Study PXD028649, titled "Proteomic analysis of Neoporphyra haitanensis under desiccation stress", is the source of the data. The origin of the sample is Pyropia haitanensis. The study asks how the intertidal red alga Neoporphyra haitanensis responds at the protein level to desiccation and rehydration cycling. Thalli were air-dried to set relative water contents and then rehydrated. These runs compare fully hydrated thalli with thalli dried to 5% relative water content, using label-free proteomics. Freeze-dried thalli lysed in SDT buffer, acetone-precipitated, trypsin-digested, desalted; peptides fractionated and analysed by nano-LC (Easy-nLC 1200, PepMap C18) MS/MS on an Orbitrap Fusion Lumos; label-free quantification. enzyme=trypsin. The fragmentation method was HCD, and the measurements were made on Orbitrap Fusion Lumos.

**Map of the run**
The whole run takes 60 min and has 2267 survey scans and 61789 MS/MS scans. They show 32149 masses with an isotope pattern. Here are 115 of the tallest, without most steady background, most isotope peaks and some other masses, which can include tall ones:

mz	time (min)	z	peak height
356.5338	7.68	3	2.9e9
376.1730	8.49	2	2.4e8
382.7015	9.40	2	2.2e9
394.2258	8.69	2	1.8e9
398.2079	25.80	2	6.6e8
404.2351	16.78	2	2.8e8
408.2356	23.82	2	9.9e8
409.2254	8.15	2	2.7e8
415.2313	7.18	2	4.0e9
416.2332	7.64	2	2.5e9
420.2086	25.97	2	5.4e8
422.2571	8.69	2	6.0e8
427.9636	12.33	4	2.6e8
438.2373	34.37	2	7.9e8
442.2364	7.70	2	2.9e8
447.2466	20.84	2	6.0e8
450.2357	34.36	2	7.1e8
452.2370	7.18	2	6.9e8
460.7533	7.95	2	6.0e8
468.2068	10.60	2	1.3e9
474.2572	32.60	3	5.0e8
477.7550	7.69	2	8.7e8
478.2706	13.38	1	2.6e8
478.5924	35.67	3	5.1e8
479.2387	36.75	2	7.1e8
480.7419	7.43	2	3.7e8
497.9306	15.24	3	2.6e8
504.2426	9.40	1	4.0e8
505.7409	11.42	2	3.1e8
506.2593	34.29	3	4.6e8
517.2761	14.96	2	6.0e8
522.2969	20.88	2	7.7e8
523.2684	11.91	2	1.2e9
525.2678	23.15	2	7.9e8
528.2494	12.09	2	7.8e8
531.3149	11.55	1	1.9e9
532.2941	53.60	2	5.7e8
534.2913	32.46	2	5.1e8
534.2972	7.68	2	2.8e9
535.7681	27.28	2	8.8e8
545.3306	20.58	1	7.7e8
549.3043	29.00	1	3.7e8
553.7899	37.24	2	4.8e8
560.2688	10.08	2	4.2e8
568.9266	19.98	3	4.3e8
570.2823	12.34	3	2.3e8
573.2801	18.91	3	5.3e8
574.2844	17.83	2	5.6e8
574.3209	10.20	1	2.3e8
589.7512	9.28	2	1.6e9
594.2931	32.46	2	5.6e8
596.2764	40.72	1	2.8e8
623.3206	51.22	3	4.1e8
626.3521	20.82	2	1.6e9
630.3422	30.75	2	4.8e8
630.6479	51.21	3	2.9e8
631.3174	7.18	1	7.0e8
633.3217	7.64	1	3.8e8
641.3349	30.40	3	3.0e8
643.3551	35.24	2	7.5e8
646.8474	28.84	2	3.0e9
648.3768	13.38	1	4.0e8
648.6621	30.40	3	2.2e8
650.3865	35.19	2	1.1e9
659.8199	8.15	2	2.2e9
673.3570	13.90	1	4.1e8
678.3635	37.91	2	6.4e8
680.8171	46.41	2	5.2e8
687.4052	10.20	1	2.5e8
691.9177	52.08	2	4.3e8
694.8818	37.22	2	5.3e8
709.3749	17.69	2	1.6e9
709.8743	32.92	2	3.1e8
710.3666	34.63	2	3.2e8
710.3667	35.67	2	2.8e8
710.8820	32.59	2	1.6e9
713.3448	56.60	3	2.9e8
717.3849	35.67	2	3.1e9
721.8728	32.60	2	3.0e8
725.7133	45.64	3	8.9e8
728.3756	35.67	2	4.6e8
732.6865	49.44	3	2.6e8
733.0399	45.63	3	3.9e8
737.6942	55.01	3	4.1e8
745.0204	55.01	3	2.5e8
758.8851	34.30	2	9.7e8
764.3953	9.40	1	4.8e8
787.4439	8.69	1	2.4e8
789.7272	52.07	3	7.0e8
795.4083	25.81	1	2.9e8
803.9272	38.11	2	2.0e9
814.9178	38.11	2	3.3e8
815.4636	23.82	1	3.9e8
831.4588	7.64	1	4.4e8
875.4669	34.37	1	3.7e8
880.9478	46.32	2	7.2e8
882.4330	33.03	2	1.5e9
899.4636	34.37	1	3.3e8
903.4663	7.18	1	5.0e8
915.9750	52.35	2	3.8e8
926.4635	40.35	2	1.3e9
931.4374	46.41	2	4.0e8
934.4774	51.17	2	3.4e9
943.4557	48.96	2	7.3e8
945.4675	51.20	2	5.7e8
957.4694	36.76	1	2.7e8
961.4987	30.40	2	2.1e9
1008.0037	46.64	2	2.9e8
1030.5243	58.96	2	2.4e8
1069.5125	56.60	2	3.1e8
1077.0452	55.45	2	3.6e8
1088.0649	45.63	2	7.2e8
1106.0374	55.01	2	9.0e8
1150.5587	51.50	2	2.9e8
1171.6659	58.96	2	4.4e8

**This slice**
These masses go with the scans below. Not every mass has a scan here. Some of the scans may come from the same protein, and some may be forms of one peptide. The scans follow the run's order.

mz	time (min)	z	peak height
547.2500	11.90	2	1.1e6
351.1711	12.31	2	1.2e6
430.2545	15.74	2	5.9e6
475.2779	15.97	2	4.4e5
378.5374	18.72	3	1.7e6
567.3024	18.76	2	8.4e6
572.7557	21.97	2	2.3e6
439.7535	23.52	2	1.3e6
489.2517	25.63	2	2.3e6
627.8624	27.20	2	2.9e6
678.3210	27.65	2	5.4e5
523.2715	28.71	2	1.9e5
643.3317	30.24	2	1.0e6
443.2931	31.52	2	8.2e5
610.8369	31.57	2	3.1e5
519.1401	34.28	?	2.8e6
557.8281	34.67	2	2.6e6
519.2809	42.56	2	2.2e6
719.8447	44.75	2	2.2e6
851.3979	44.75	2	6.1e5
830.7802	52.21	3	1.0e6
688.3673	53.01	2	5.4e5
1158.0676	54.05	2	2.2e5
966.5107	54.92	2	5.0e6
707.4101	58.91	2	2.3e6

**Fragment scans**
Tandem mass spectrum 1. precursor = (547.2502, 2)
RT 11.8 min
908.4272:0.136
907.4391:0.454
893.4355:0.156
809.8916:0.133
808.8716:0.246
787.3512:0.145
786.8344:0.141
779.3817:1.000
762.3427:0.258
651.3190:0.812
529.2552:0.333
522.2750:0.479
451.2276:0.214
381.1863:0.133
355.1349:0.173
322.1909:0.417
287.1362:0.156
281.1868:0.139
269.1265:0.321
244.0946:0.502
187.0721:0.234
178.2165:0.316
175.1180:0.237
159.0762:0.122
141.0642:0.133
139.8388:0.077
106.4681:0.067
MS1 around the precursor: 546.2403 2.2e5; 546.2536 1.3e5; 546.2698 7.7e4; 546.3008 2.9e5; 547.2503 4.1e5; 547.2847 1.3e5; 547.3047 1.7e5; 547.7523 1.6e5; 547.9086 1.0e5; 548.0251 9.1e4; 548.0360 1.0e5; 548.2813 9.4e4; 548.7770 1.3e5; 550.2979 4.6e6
Hits:
1) ADGAQEAEFR | almost certain
Fragment assignments: a2 at 159.0762, y1 at 175.1180, b2 at 187.0721, b3 at 244.0946, y2 at 322.1909, y6-H2O++ at 381.1863, y3 at 451.2276, y4 at 522.2750, y5 at 651.3190, y6-NH3 at 762.3427, y6 at 779.3817, y8 at 907.4391

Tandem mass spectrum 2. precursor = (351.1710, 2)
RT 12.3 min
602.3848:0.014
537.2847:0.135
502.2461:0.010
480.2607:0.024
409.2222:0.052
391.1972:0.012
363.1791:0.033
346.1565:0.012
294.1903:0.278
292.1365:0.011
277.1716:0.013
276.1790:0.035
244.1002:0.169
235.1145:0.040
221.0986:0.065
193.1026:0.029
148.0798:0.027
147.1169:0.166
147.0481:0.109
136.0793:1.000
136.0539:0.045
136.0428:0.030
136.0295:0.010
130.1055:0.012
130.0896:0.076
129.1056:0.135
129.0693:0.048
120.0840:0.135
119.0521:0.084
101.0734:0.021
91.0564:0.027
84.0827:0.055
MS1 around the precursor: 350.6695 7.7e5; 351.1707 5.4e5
Hits: unidentified

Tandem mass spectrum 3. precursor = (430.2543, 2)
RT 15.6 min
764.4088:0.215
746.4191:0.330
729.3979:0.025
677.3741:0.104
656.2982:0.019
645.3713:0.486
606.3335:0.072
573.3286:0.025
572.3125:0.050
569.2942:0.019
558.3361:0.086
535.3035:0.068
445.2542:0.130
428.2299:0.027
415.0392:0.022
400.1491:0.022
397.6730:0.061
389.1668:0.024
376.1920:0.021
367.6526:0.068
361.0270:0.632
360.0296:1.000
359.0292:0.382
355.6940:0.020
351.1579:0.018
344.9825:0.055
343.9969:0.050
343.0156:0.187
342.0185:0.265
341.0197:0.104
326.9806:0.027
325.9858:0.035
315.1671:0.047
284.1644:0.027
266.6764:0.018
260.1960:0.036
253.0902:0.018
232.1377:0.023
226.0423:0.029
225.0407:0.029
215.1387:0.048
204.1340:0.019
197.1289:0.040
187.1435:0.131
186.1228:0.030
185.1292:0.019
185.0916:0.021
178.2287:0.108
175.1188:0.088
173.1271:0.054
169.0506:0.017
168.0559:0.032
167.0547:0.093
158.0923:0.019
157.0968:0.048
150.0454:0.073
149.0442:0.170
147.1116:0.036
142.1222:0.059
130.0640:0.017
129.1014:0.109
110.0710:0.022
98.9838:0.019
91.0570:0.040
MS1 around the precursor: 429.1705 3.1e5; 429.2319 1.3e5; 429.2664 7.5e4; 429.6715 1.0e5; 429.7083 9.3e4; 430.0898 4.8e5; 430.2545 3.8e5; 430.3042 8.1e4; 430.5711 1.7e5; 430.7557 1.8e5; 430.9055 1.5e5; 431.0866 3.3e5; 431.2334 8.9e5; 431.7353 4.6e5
Hits:
1) ITSINVGR | almost certain
Fragment assignments: y1-NH3 at 158.0923, y1 at 175.1188, a2 at 187.1435, b2-H2O at 197.1289, b2 at 215.1387, y2 at 232.1377, b3-H2O at 284.1644, internal SIN at 315.1671, y4-NH3 at 428.2299, y4 at 445.2542, y5 at 558.3361, y6 at 645.3713, y7-NH3 at 729.3979, y7 at 746.4191

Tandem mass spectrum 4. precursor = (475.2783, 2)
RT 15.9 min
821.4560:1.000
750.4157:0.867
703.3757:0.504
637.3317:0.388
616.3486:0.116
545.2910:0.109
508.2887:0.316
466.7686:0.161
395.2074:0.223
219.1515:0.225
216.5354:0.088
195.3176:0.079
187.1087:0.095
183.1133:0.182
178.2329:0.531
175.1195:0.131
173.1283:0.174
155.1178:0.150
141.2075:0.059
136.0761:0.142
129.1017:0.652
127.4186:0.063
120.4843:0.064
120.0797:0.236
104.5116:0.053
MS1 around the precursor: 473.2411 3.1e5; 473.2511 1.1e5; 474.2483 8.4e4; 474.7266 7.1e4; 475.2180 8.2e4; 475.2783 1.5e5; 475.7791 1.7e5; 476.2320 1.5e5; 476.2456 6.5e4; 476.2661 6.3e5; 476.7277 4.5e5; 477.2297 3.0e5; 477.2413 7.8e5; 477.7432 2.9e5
Hits:
1) KALELGYR | almost certain
Fragment assignments: Y immonium at 136.0761, y1 at 175.1195, b2-NH3 at 183.1133, y3 at 395.2074, precursor-NH3++ at 466.7686, y4 at 508.2887, y5 at 637.3317, y6 at 750.4157, y7 at 821.4560

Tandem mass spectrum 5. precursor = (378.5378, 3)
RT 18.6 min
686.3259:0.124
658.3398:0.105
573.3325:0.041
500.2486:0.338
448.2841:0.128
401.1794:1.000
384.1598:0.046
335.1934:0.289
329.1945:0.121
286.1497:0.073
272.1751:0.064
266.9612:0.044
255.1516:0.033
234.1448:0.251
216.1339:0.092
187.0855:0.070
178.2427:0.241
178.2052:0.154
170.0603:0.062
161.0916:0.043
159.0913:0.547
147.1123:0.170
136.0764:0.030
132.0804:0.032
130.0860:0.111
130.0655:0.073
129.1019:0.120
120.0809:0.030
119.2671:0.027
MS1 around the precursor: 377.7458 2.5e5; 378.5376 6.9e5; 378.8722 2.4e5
Hits:
1) REDVWITSK | almost certain
Fragment assignments: y1-H2O at 129.1019, y1-NH3 at 130.0860, y1 at 147.1123, W immonium at 159.0913, y2-H2O at 216.1339, y2 at 234.1448, b2 at 286.1497, y3 at 335.1934, b3 at 401.1794, y4 at 448.2841, b4 at 500.2486, b5 at 686.3259

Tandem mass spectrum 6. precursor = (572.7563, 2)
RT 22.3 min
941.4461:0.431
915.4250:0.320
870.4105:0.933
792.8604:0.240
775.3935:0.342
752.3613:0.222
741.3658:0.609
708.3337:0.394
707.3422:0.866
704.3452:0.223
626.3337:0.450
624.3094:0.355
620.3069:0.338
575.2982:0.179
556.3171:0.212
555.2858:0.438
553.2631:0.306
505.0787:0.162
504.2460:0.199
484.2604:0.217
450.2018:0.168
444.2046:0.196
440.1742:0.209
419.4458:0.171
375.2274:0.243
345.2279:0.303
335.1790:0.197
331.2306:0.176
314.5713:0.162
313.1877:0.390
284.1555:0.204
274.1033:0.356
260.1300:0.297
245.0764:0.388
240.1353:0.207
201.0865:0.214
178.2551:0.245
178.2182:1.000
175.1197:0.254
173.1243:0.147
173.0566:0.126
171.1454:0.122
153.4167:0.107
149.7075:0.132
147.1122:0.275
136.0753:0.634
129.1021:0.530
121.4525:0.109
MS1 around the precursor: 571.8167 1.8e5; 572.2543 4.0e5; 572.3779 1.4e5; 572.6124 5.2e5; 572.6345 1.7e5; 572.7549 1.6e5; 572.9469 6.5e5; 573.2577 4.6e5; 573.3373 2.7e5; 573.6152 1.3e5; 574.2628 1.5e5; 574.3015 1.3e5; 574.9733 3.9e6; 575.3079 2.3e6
Hits:
1) DGTYSGLDGMK as its M+1 isotope | almost certain
Fragment assignments: y1-H2O at 129.1021, Y immonium at 136.0753, y1 at 147.1122, b2 at 173.0566, b3 at 274.1033, y3 at 335.1790, y4 at 450.2018, y6 at 620.3069, y7 at 707.3422, y8 at 870.4105

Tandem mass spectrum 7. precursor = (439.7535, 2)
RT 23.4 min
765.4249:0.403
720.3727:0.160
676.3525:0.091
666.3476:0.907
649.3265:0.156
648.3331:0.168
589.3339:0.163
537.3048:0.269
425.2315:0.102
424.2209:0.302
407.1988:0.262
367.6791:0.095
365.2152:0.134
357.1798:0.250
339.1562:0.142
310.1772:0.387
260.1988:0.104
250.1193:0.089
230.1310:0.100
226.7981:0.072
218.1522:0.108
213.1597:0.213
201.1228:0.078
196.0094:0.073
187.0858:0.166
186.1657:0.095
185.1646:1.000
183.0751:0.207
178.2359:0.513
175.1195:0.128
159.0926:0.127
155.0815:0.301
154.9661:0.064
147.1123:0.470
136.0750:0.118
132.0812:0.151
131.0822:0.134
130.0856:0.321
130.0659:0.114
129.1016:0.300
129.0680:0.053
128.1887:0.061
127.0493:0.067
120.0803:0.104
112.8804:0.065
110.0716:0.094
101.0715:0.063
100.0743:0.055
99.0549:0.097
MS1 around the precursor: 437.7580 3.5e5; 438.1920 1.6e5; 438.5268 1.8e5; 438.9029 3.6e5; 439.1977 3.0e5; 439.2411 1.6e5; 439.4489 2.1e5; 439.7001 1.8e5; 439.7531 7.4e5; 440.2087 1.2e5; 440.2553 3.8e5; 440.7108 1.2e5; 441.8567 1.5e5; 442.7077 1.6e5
Hits:
1) LVELNYK | almost certain
Fragment assignments: y1-H2O at 129.1016, y1-NH3 at 130.0856, Y immonium at 136.0750, y1 at 147.1123, a2 at 185.1646, a2 iso1 at 186.1657, b2 at 213.1597, y2 at 310.1772, internal ELN at 357.1798, y3 at 424.2209, y4 at 537.3048, y5-H2O at 648.3331, y5-NH3 at 649.3265, y5 at 666.3476

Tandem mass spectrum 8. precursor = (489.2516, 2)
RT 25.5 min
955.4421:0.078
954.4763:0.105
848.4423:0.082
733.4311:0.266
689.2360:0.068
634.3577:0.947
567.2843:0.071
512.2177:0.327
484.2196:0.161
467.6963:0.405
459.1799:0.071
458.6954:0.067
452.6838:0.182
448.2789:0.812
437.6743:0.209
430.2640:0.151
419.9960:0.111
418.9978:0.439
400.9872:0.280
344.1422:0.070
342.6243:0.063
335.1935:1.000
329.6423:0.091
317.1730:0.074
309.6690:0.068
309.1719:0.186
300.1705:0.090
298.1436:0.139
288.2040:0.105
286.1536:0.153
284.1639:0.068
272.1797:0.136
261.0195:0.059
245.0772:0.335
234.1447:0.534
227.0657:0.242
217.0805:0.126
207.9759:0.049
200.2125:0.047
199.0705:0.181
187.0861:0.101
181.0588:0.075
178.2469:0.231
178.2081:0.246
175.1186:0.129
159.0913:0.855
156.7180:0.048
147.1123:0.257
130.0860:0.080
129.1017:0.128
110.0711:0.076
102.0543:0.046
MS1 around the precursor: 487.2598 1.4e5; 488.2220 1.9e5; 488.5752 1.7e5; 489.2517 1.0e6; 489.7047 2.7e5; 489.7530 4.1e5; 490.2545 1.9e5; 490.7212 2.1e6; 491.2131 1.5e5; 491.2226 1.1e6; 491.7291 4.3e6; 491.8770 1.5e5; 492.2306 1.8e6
Against scan 5, the neutral mass is about 156.10 Da lighter. The peaks in common include that scan's y1, y2, y3 and y4. Shifted by that mass: that scan's b3 to 245.0772 (b2 here), b4 to 344.1422 (b3 here).
Hits:
1) EDVWITSK | almost certain
Fragment assignments: a1 at 102.0543, y1-H2O at 129.1017, y1-NH3 at 130.0860, y1 at 147.1123, W immonium at 159.0913, a2 at 217.0805, b2-H2O at 227.0657, y2 at 234.1447, b2 at 245.0772, internal VW at 286.1536, internal WI at 300.1705, y5-NH3++ at 309.1719, y3 at 335.1935, b3 at 344.1422, y4-H2O at 430.2640, y4 at 448.2789, b4-H2O at 512.2177, y5 at 634.3577, y6 at 733.4311, y7 at 848.4423

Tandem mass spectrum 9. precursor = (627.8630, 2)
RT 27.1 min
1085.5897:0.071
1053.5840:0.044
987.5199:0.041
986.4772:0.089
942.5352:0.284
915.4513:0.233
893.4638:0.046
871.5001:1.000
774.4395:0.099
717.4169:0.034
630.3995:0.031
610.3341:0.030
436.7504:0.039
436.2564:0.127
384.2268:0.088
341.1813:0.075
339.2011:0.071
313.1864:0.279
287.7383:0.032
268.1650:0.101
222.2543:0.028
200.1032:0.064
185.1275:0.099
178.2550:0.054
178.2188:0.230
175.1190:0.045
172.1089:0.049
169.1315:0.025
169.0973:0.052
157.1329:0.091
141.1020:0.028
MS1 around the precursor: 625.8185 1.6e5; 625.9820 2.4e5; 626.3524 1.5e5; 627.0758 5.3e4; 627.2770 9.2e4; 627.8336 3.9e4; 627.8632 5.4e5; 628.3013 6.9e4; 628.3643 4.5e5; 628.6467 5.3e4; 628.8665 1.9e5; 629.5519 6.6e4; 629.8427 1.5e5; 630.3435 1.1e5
Hits:
1) ALQAPGSAVTAIR | almost certain
Fragment assignments: internal AP-CO at 141.1020, a2 at 157.1329, internal AP at 169.0973, internal QA-CO at 172.1089, y1 at 175.1190, b2 at 185.1275, internal QA at 200.1032, b3 at 313.1864, b4 at 384.2268, y9++ at 436.2564, y6 at 630.3995, y7 at 717.4169, y8 at 774.4395, y9 at 871.5001, y10 at 942.5352, y11-NH3 at 1053.5840

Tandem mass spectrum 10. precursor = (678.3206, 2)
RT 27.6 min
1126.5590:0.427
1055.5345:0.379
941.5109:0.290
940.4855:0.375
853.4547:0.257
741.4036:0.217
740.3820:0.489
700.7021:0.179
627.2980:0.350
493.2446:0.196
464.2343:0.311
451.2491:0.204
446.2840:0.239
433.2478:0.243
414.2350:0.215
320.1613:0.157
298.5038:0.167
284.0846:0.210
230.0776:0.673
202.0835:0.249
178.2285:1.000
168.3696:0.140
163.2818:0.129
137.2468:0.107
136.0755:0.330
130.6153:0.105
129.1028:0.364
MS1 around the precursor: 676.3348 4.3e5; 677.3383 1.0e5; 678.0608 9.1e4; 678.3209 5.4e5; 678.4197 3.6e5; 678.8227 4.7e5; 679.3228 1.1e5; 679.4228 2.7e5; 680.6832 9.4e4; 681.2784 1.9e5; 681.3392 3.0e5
Hits:
1) NDADSLLYSTEK | almost certain
Fragment assignments: y1-H2O at 129.1028, Y immonium at 136.0755, a2 at 202.0835, b2 at 230.0776, b3-NH3 at 284.0846, y4 at 464.2343, y5 at 627.2980, y6 at 740.3820, y7 at 853.4547, y8 at 940.4855, y9 at 1055.5345, y10 at 1126.5590

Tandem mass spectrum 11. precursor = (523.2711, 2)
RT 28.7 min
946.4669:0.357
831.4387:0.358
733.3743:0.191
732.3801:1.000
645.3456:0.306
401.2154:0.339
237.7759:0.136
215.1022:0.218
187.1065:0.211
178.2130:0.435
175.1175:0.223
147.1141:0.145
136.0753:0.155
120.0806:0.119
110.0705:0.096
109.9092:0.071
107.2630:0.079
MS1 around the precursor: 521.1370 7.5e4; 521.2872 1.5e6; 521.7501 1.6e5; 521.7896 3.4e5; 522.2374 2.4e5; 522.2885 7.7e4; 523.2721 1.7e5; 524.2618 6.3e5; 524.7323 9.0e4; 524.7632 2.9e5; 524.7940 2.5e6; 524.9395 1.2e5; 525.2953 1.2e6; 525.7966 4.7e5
Hits:
1) VDVSMLPER | almost certain
Fragment assignments: y1 at 175.1175, a2 at 187.1065, b2 at 215.1022, y3 at 401.2154, y5 at 645.3456, y6 at 732.3801, y7 at 831.4387, y8 at 946.4669

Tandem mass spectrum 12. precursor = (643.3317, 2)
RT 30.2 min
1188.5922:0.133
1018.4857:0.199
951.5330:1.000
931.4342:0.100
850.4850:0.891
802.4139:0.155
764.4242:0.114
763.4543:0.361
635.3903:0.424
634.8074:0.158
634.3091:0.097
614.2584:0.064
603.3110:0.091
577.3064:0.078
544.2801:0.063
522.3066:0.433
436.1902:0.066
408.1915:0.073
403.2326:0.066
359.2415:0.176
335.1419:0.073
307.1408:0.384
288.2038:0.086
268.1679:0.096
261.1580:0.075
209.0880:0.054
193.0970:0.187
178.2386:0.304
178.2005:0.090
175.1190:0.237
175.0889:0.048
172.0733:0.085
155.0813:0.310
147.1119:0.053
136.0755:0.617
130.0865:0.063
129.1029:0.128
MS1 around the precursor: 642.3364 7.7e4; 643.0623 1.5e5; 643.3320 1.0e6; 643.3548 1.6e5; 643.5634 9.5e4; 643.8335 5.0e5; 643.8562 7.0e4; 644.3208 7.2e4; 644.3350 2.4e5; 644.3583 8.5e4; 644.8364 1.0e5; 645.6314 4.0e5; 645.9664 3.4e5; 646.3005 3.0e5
Hits:
1) GGGYTSQIYAIR | almost certain
Fragment assignments: Y immonium at 136.0755, b3 at 172.0733, y1 at 175.1190, y2 at 288.2038, a4 at 307.1408, b4 at 335.1419, y3 at 359.2415, a5 at 408.1915, b5 at 436.1902, y4 at 522.3066, y10-H2O++ at 577.3064, y5 at 635.3903, y6 at 763.4543, y7 at 850.4850, y8 at 951.5330

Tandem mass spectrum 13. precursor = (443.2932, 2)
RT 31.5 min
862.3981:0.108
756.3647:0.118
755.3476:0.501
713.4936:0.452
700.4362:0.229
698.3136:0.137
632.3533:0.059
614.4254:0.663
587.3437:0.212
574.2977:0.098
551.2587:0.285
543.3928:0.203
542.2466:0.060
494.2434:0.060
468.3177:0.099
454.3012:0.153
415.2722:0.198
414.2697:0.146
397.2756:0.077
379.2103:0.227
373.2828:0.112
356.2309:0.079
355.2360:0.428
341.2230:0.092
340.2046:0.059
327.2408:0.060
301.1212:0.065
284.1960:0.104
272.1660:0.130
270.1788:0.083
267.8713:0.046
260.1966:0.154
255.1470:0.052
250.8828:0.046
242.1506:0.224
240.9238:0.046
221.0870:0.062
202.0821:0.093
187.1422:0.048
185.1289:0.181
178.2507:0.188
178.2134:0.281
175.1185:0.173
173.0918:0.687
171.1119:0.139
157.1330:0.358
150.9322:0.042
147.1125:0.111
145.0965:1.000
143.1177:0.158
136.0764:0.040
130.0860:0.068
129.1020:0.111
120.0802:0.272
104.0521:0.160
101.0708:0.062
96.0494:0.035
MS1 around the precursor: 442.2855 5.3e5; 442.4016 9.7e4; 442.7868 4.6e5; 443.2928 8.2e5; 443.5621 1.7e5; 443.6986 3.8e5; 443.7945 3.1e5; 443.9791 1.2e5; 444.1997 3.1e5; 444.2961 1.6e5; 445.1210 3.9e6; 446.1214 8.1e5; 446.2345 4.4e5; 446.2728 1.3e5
Hits:
1) TAVAVALIK | highly likely
Fragment assignments: y1-H2O at 129.1020, y1-NH3 at 130.0860, a2 at 145.0965, y1 at 147.1125, b2 at 173.0918, internal AVA at 242.1506, y2 at 260.1966, internal VAL at 284.1960, internal AVAL at 355.2360, y3 at 373.2828, y5 at 543.3928, y6 at 614.4254, y7 at 713.4936

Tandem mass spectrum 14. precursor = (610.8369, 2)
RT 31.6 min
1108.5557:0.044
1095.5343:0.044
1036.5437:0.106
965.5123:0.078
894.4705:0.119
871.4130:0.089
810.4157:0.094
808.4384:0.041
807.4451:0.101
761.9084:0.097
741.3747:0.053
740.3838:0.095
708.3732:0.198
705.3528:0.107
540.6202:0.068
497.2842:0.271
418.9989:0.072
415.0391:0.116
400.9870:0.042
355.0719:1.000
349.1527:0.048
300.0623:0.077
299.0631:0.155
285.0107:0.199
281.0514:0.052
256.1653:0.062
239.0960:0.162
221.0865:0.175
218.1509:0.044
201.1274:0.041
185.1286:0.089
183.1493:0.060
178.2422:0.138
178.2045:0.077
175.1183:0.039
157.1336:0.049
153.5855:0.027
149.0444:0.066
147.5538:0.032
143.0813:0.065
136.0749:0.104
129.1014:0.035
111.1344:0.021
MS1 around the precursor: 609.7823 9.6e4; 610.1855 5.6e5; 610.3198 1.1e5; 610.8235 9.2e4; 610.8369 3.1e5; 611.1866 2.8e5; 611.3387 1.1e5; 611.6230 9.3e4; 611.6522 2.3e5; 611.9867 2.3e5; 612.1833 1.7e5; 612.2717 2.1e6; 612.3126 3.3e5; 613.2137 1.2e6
Hits:
1) LAAASVGTVEFR | almost certain
Fragment assignments: a2 at 157.1336, y1 at 175.1183, b2 at 185.1286, b3 at 256.1653, y6 at 708.3732, y7 at 807.4451, y8 at 894.4705, y9 at 965.5123, y10 at 1036.5437

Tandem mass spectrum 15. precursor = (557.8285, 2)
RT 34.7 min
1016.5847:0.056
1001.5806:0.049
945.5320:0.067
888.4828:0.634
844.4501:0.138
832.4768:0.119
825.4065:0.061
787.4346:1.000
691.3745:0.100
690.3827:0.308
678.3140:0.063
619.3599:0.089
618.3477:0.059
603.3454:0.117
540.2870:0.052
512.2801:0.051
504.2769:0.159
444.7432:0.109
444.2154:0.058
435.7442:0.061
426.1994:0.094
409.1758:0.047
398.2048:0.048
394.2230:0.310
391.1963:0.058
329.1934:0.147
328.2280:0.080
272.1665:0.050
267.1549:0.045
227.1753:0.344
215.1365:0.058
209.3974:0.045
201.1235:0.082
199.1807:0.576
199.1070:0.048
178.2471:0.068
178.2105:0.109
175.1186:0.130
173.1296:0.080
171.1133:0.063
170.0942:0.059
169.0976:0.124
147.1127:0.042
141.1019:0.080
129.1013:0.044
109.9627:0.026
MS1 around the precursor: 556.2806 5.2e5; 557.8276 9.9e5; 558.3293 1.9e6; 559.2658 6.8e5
Hits:
1) LITPSVLSER | almost certain
Fragment assignments: internal TP-CO at 171.1133, internal LS-CO at 173.1296, y1 at 175.1186, internal TP at 199.1070, a2 at 199.1807, internal LS at 201.1235, b2 at 227.1753, b3 at 328.2280, y3 at 391.1963, y7++ at 394.2230, y8-H2O++ at 435.7442, y8++ at 444.7432, y4 at 504.2769, y5 at 603.3454, y6 at 690.3827, y7 at 787.4346, y8 at 888.4828, y9 at 1001.5806

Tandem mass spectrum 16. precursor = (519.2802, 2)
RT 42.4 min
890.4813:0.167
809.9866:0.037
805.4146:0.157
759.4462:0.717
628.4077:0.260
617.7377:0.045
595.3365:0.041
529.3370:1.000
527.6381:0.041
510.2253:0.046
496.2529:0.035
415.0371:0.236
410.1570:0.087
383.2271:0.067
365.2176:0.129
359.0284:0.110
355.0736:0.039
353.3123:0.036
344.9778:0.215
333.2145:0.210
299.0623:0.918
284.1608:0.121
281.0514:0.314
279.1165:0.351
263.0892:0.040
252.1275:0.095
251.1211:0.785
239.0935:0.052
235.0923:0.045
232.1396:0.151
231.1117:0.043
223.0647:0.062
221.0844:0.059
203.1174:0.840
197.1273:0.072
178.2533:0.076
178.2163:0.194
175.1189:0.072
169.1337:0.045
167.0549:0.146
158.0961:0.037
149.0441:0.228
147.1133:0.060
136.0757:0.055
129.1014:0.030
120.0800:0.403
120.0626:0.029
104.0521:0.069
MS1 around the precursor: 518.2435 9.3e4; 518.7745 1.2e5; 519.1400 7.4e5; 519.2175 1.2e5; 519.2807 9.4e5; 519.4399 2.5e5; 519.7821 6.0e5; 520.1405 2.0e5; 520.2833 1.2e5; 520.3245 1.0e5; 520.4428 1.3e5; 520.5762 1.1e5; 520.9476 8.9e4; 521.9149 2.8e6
Hits:
1) FMMVPVSVK | almost certain
Fragment assignments: M immonium at 104.0521, F immonium at 120.0800, y1-H2O at 129.1014, y1 at 147.1133, internal VP-CO at 169.1337, internal VP at 197.1273, internal MM-CO at 235.0923, a2 at 251.1211, internal MM at 263.0892, b2 at 279.1165, internal PVS at 284.1608, y3 at 333.2145, internal VPVS at 383.2271, b3 at 410.1570, y5 at 529.3370, y6 at 628.4077, y7 at 759.4462, y8 at 890.4813

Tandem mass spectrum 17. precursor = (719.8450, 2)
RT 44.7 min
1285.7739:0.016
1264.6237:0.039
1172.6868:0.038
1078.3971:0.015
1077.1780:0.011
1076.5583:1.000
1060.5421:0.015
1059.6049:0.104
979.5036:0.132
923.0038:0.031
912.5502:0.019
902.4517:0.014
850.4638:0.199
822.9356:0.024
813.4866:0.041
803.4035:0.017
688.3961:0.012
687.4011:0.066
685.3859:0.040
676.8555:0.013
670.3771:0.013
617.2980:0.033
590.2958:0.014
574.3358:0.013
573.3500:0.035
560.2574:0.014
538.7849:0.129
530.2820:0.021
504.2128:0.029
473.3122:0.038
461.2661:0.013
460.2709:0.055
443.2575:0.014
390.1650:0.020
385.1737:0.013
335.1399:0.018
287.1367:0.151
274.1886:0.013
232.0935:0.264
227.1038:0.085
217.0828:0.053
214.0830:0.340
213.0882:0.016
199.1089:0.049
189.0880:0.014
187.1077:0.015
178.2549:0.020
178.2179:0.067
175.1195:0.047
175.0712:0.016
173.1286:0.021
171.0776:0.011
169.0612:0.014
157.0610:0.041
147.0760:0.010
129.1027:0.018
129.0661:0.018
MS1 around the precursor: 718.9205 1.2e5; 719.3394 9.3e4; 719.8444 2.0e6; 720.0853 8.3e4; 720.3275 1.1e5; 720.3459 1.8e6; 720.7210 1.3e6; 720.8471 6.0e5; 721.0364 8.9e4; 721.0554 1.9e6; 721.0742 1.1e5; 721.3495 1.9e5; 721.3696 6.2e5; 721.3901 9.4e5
Hits:
1) SSGMPEYNIWVR | almost certain
Fragment assignments: a2 at 147.0760, b2-H2O at 157.0610, b2 at 175.0712, y1 at 175.1195, internal PE-CO at 199.1089, b3-H2O at 214.0830, internal PE at 227.1038, b3 at 232.0935, y2 at 274.1886, internal PEY at 390.1650, y3 at 460.2709, internal PEYN at 504.2128, y8++ at 538.7849, y4 at 573.3500, internal PEYNI at 617.2980, y5-NH3 at 670.3771, y5 at 687.4011, y6 at 850.4638, y7 at 979.5036, y8 at 1076.5583, y10 at 1264.6237

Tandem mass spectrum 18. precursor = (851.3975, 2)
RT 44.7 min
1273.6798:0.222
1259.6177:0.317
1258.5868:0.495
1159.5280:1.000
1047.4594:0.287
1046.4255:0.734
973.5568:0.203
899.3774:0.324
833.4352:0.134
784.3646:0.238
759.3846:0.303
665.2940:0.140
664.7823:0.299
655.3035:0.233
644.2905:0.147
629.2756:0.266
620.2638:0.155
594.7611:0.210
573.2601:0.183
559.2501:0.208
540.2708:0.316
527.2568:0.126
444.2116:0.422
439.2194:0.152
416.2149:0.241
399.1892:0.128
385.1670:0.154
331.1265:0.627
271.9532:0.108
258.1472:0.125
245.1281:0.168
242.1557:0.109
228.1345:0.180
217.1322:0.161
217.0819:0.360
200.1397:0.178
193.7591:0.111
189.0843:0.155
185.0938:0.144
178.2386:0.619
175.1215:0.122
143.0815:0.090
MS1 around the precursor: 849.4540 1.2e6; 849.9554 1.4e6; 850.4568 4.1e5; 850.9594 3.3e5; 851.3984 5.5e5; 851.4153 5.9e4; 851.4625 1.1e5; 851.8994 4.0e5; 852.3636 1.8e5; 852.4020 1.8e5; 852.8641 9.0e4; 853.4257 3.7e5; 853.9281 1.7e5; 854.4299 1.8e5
Hits:
1) SENLVLFDEDTYEK | almost certain
Fragment assignments: a2 at 189.0843, internal NL-CO at 200.1397, b2 at 217.0819, internal NL at 228.1345, y2-H2O at 258.1472, b3 at 331.1265, a4 at 416.2149, y3 at 439.2194, b4 at 444.2116, y4 at 540.2708, y5 at 655.3035, y7 at 899.3774, y8 at 1046.4255, y9 at 1159.5280, y10 at 1258.5868

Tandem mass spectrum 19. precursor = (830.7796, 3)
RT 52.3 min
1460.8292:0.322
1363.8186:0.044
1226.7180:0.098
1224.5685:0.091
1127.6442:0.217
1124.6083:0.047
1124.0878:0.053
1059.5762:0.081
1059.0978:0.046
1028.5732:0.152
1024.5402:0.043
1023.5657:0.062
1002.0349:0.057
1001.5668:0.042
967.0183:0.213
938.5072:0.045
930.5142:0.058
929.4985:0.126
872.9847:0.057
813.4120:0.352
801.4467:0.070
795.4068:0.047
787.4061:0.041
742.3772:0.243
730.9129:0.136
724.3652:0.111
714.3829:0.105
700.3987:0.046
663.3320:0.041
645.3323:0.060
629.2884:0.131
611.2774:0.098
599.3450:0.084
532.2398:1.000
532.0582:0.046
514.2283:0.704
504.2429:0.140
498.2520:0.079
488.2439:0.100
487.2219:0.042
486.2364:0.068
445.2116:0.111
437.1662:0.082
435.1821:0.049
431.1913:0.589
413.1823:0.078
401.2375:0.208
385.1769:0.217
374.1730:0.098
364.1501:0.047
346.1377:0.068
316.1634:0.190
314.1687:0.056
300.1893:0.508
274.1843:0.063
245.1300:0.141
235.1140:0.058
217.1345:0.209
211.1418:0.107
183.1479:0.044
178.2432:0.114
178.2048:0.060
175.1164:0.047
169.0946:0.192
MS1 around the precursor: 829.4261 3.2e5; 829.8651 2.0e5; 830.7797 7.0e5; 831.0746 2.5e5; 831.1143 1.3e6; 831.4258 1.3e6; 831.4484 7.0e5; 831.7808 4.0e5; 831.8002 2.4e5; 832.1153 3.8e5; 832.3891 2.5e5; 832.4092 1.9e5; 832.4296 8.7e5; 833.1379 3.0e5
Hits:
1) MLEALGMGNLPHVVVQTTPVEVR | almost certain
Fragment assignments: y1 at 175.1164, a2 at 217.1345, b2 at 245.1300, y2 at 274.1843, internal LEA at 314.1687, b3 at 374.1730, b4 at 445.2116, y5 at 599.3450, y6 at 700.3987, y13++ at 730.9129, y7 at 801.4467, y16++ at 872.9847, y8 at 929.4985, y17++ at 938.5072, y18++ at 967.0183, y19++ at 1023.5657, y9 at 1028.5732, y20++ at 1059.0978, y10 at 1127.6442, y11 at 1226.7180, y13 at 1460.8292

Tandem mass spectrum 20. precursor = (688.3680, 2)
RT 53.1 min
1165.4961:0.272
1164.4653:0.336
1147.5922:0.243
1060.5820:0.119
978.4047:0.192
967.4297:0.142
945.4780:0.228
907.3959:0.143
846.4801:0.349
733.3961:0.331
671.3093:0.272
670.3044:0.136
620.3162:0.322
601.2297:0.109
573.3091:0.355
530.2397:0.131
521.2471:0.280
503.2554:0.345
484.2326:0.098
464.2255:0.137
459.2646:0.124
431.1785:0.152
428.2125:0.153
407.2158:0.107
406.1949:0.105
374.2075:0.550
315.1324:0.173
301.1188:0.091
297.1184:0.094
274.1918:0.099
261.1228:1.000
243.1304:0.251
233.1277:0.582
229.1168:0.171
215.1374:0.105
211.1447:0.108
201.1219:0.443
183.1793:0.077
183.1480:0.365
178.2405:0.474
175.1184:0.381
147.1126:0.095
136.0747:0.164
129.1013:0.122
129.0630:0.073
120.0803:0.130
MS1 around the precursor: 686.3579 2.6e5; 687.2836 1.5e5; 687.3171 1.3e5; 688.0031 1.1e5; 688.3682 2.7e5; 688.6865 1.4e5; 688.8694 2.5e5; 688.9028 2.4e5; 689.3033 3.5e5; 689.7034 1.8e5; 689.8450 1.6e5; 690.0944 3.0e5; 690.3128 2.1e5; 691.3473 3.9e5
Hits:
1) DISDVLLVGGMTR | almost certain
Fragment assignments: y1 at 175.1184, a2 at 201.1219, b2 at 229.1168, b4 at 431.1785, y4 at 464.2255, y5 at 521.2471, b5 at 530.2397, y6 at 620.3162, y7 at 733.3961, y8 at 846.4801, y10 at 1060.5820, y11 at 1147.5922

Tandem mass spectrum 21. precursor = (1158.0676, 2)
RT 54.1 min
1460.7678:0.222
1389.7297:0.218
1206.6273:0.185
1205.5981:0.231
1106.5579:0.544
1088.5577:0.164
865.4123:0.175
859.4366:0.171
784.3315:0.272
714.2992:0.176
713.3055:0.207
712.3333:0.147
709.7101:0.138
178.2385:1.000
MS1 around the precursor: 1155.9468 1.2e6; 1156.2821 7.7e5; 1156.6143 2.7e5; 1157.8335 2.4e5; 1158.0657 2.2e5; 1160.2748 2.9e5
Hits:
1) [Acetyl]-AAADGGGGGGAAAALVGALDQGTTSTR | about even
Fragment assignments: b11 at 784.3315, y8 at 865.4123, y11-H2O at 1088.5577, y11 at 1106.5579, y12 at 1205.5981, y14 at 1389.7297, y15 at 1460.7678

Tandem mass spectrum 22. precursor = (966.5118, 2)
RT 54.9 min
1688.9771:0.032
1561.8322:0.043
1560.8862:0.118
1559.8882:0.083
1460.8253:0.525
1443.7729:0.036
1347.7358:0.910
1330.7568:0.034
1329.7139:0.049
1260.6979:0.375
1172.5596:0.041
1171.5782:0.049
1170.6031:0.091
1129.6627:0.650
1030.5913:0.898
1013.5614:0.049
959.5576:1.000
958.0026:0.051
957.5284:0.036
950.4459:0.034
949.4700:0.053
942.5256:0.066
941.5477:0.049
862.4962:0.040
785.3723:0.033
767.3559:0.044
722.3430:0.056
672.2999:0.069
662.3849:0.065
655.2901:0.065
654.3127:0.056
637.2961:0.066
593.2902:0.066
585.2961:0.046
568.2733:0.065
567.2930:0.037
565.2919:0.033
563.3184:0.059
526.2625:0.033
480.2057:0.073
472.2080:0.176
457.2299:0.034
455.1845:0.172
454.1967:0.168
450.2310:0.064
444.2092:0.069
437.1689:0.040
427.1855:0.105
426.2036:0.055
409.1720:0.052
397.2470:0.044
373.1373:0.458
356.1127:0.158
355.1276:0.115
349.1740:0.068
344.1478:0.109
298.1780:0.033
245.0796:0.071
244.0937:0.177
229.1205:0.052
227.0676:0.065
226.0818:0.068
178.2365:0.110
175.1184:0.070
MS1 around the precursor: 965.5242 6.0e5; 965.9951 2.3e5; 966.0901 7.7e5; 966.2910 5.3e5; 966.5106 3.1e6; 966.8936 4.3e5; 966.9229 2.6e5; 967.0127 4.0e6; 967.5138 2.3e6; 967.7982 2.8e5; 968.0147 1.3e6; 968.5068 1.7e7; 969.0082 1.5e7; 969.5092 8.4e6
Hits: unassigned

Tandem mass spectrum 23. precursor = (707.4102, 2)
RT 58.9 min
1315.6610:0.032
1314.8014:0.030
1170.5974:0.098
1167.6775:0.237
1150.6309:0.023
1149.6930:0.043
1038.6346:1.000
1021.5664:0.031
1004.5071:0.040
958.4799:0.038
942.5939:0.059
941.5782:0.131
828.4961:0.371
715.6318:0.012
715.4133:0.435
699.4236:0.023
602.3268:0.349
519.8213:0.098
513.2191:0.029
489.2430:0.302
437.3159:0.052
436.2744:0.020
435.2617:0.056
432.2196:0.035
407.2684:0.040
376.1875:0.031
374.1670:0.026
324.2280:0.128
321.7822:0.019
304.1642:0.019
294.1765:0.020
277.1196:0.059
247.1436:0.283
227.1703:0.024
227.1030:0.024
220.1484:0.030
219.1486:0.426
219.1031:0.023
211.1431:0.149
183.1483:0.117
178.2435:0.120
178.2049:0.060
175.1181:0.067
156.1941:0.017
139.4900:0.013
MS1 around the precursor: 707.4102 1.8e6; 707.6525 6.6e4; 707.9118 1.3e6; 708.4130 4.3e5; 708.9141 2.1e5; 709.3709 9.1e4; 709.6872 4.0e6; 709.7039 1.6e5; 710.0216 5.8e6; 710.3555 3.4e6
Hits:
1) VFEPLLLLGQER | almost certain
Fragment assignments: y1 at 175.1181, internal PL-CO at 183.1483, internal PL at 211.1431, a2 at 219.1486, internal EP at 227.1030, b2 at 247.1436, internal FE at 277.1196, y2 at 304.1642, internal PLL at 324.2280, b3 at 376.1875, y3 at 432.2196, internal PLLL at 437.3159, y4 at 489.2430, y9++ at 519.8213, y5 at 602.3268, y6 at 715.4133, y7 at 828.4961, y8 at 941.5782, y9 at 1038.6346, y10 at 1167.6775

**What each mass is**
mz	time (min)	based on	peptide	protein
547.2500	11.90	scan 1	ADGAQEAEFR	HSP70-4
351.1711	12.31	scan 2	not assigned	-
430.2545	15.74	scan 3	ITSINVGR	Uncharacterized protein (A0ACC3BS65)
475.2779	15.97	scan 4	KALELGYR	Uncharacterized protein (A0ACC3CJK3)
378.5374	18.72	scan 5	REDVWITSK	Uncharacterized protein (A0ACC3CJK3)
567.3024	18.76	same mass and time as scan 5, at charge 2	REDVWITSK	Uncharacterized protein (A0ACC3CJK3)
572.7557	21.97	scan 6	DGTYSGLDGMK as its M+1 isotope	Uncharacterized protein (A0ACC3BS65)
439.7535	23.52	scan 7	LVELNYK	Uncharacterized protein (A0ACC3C979)
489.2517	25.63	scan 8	EDVWITSK	Uncharacterized protein (A0ACC3CJK3)
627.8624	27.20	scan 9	ALQAPGSAVTAIR	Uncharacterized protein (A0ACC3C979)
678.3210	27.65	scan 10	NDADSLLYSTEK	HSP70-4
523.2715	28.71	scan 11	VDVSMLPER	Uncharacterized protein (A0ACC3CC24)
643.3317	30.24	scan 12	GGGYTSQIYAIR	Uncharacterized protein (A0ACC3BNL3)
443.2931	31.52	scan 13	TAVAVALIK	Uncharacterized protein (A0ACC3BNL3)
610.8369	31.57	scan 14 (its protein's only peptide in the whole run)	LAAASVGTVEFR	Uncharacterized protein (A0ACC3BJ40) (rests on one peptide)
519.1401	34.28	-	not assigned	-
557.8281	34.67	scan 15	LITPSVLSER	Uncharacterized protein (A0ACC3C999)
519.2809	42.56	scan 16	FMMVPVSVK	Uncharacterized protein (A0ACC3BS65)
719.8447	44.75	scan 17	SSGMPEYNIWVR	Uncharacterized protein (A0ACC3C1X2)
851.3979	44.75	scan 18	SENLVLFDEDTYEK	Uncharacterized protein (A0ACC3C999)
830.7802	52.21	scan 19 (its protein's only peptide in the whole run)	MLEALGMGNLPHVVVQTTPVEVR	Uncharacterized protein (A0ACC3CAR8) (rests on one peptide)
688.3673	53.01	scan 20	DISDVLLVGGMTR	HSP70-4
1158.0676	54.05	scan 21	[Acetyl]-AAADGGGGGGAAAALVGALDQGTTSTR (uncertain)	glycerol kinase (T1UNU8), if the peptide is right
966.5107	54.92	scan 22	not assigned	-
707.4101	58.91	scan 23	VFEPLLLLGQER	Uncharacterized protein (A0ACC3BNL3)

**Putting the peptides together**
- Scans 1, 10 and 20: 3 peptides of Heat shock protein 70-4 (HSP70-4, V9VDF5, Pyropia haitanensis). These scans cover residues 310-322, 514-525 and 622-631 of its 654 residues.
- Scans 3, 6 and 16: 3 peptides of Uncharacterized protein (I4F81_003281, A0ACC3BS65, Pyropia yezoensis). These scans cover residues 38-48, 79-87 and 98-105 of its 138 residues.
- Scans 4, 5 and 8: 3 peptides of Uncharacterized protein (I4F81_012608, A0ACC3CJK3, Pyropia yezoensis). These scans cover residues 36-43 and 74-82 of its 311 residues.
- Scans 7 and 9: 2 peptides of Uncharacterized protein (I4F81_009017, A0ACC3C979, Pyropia yezoensis). These scans cover residues 34-46 and 148-154 of its 473 residues.
- Scans 12, 13 and 23: 3 peptides of Uncharacterized protein (I4F81_001911, A0ACC3BNL3, Pyropia yezoensis). These scans cover residues 15-23, 49-60 and 72-83 of its 144 residues.
- Scans 15 and 18: 2 peptides of Uncharacterized protein (I4F81_008887, A0ACC3C999, Pyropia yezoensis). These scans cover residues 32-45 and 55-64 of its 103 residues.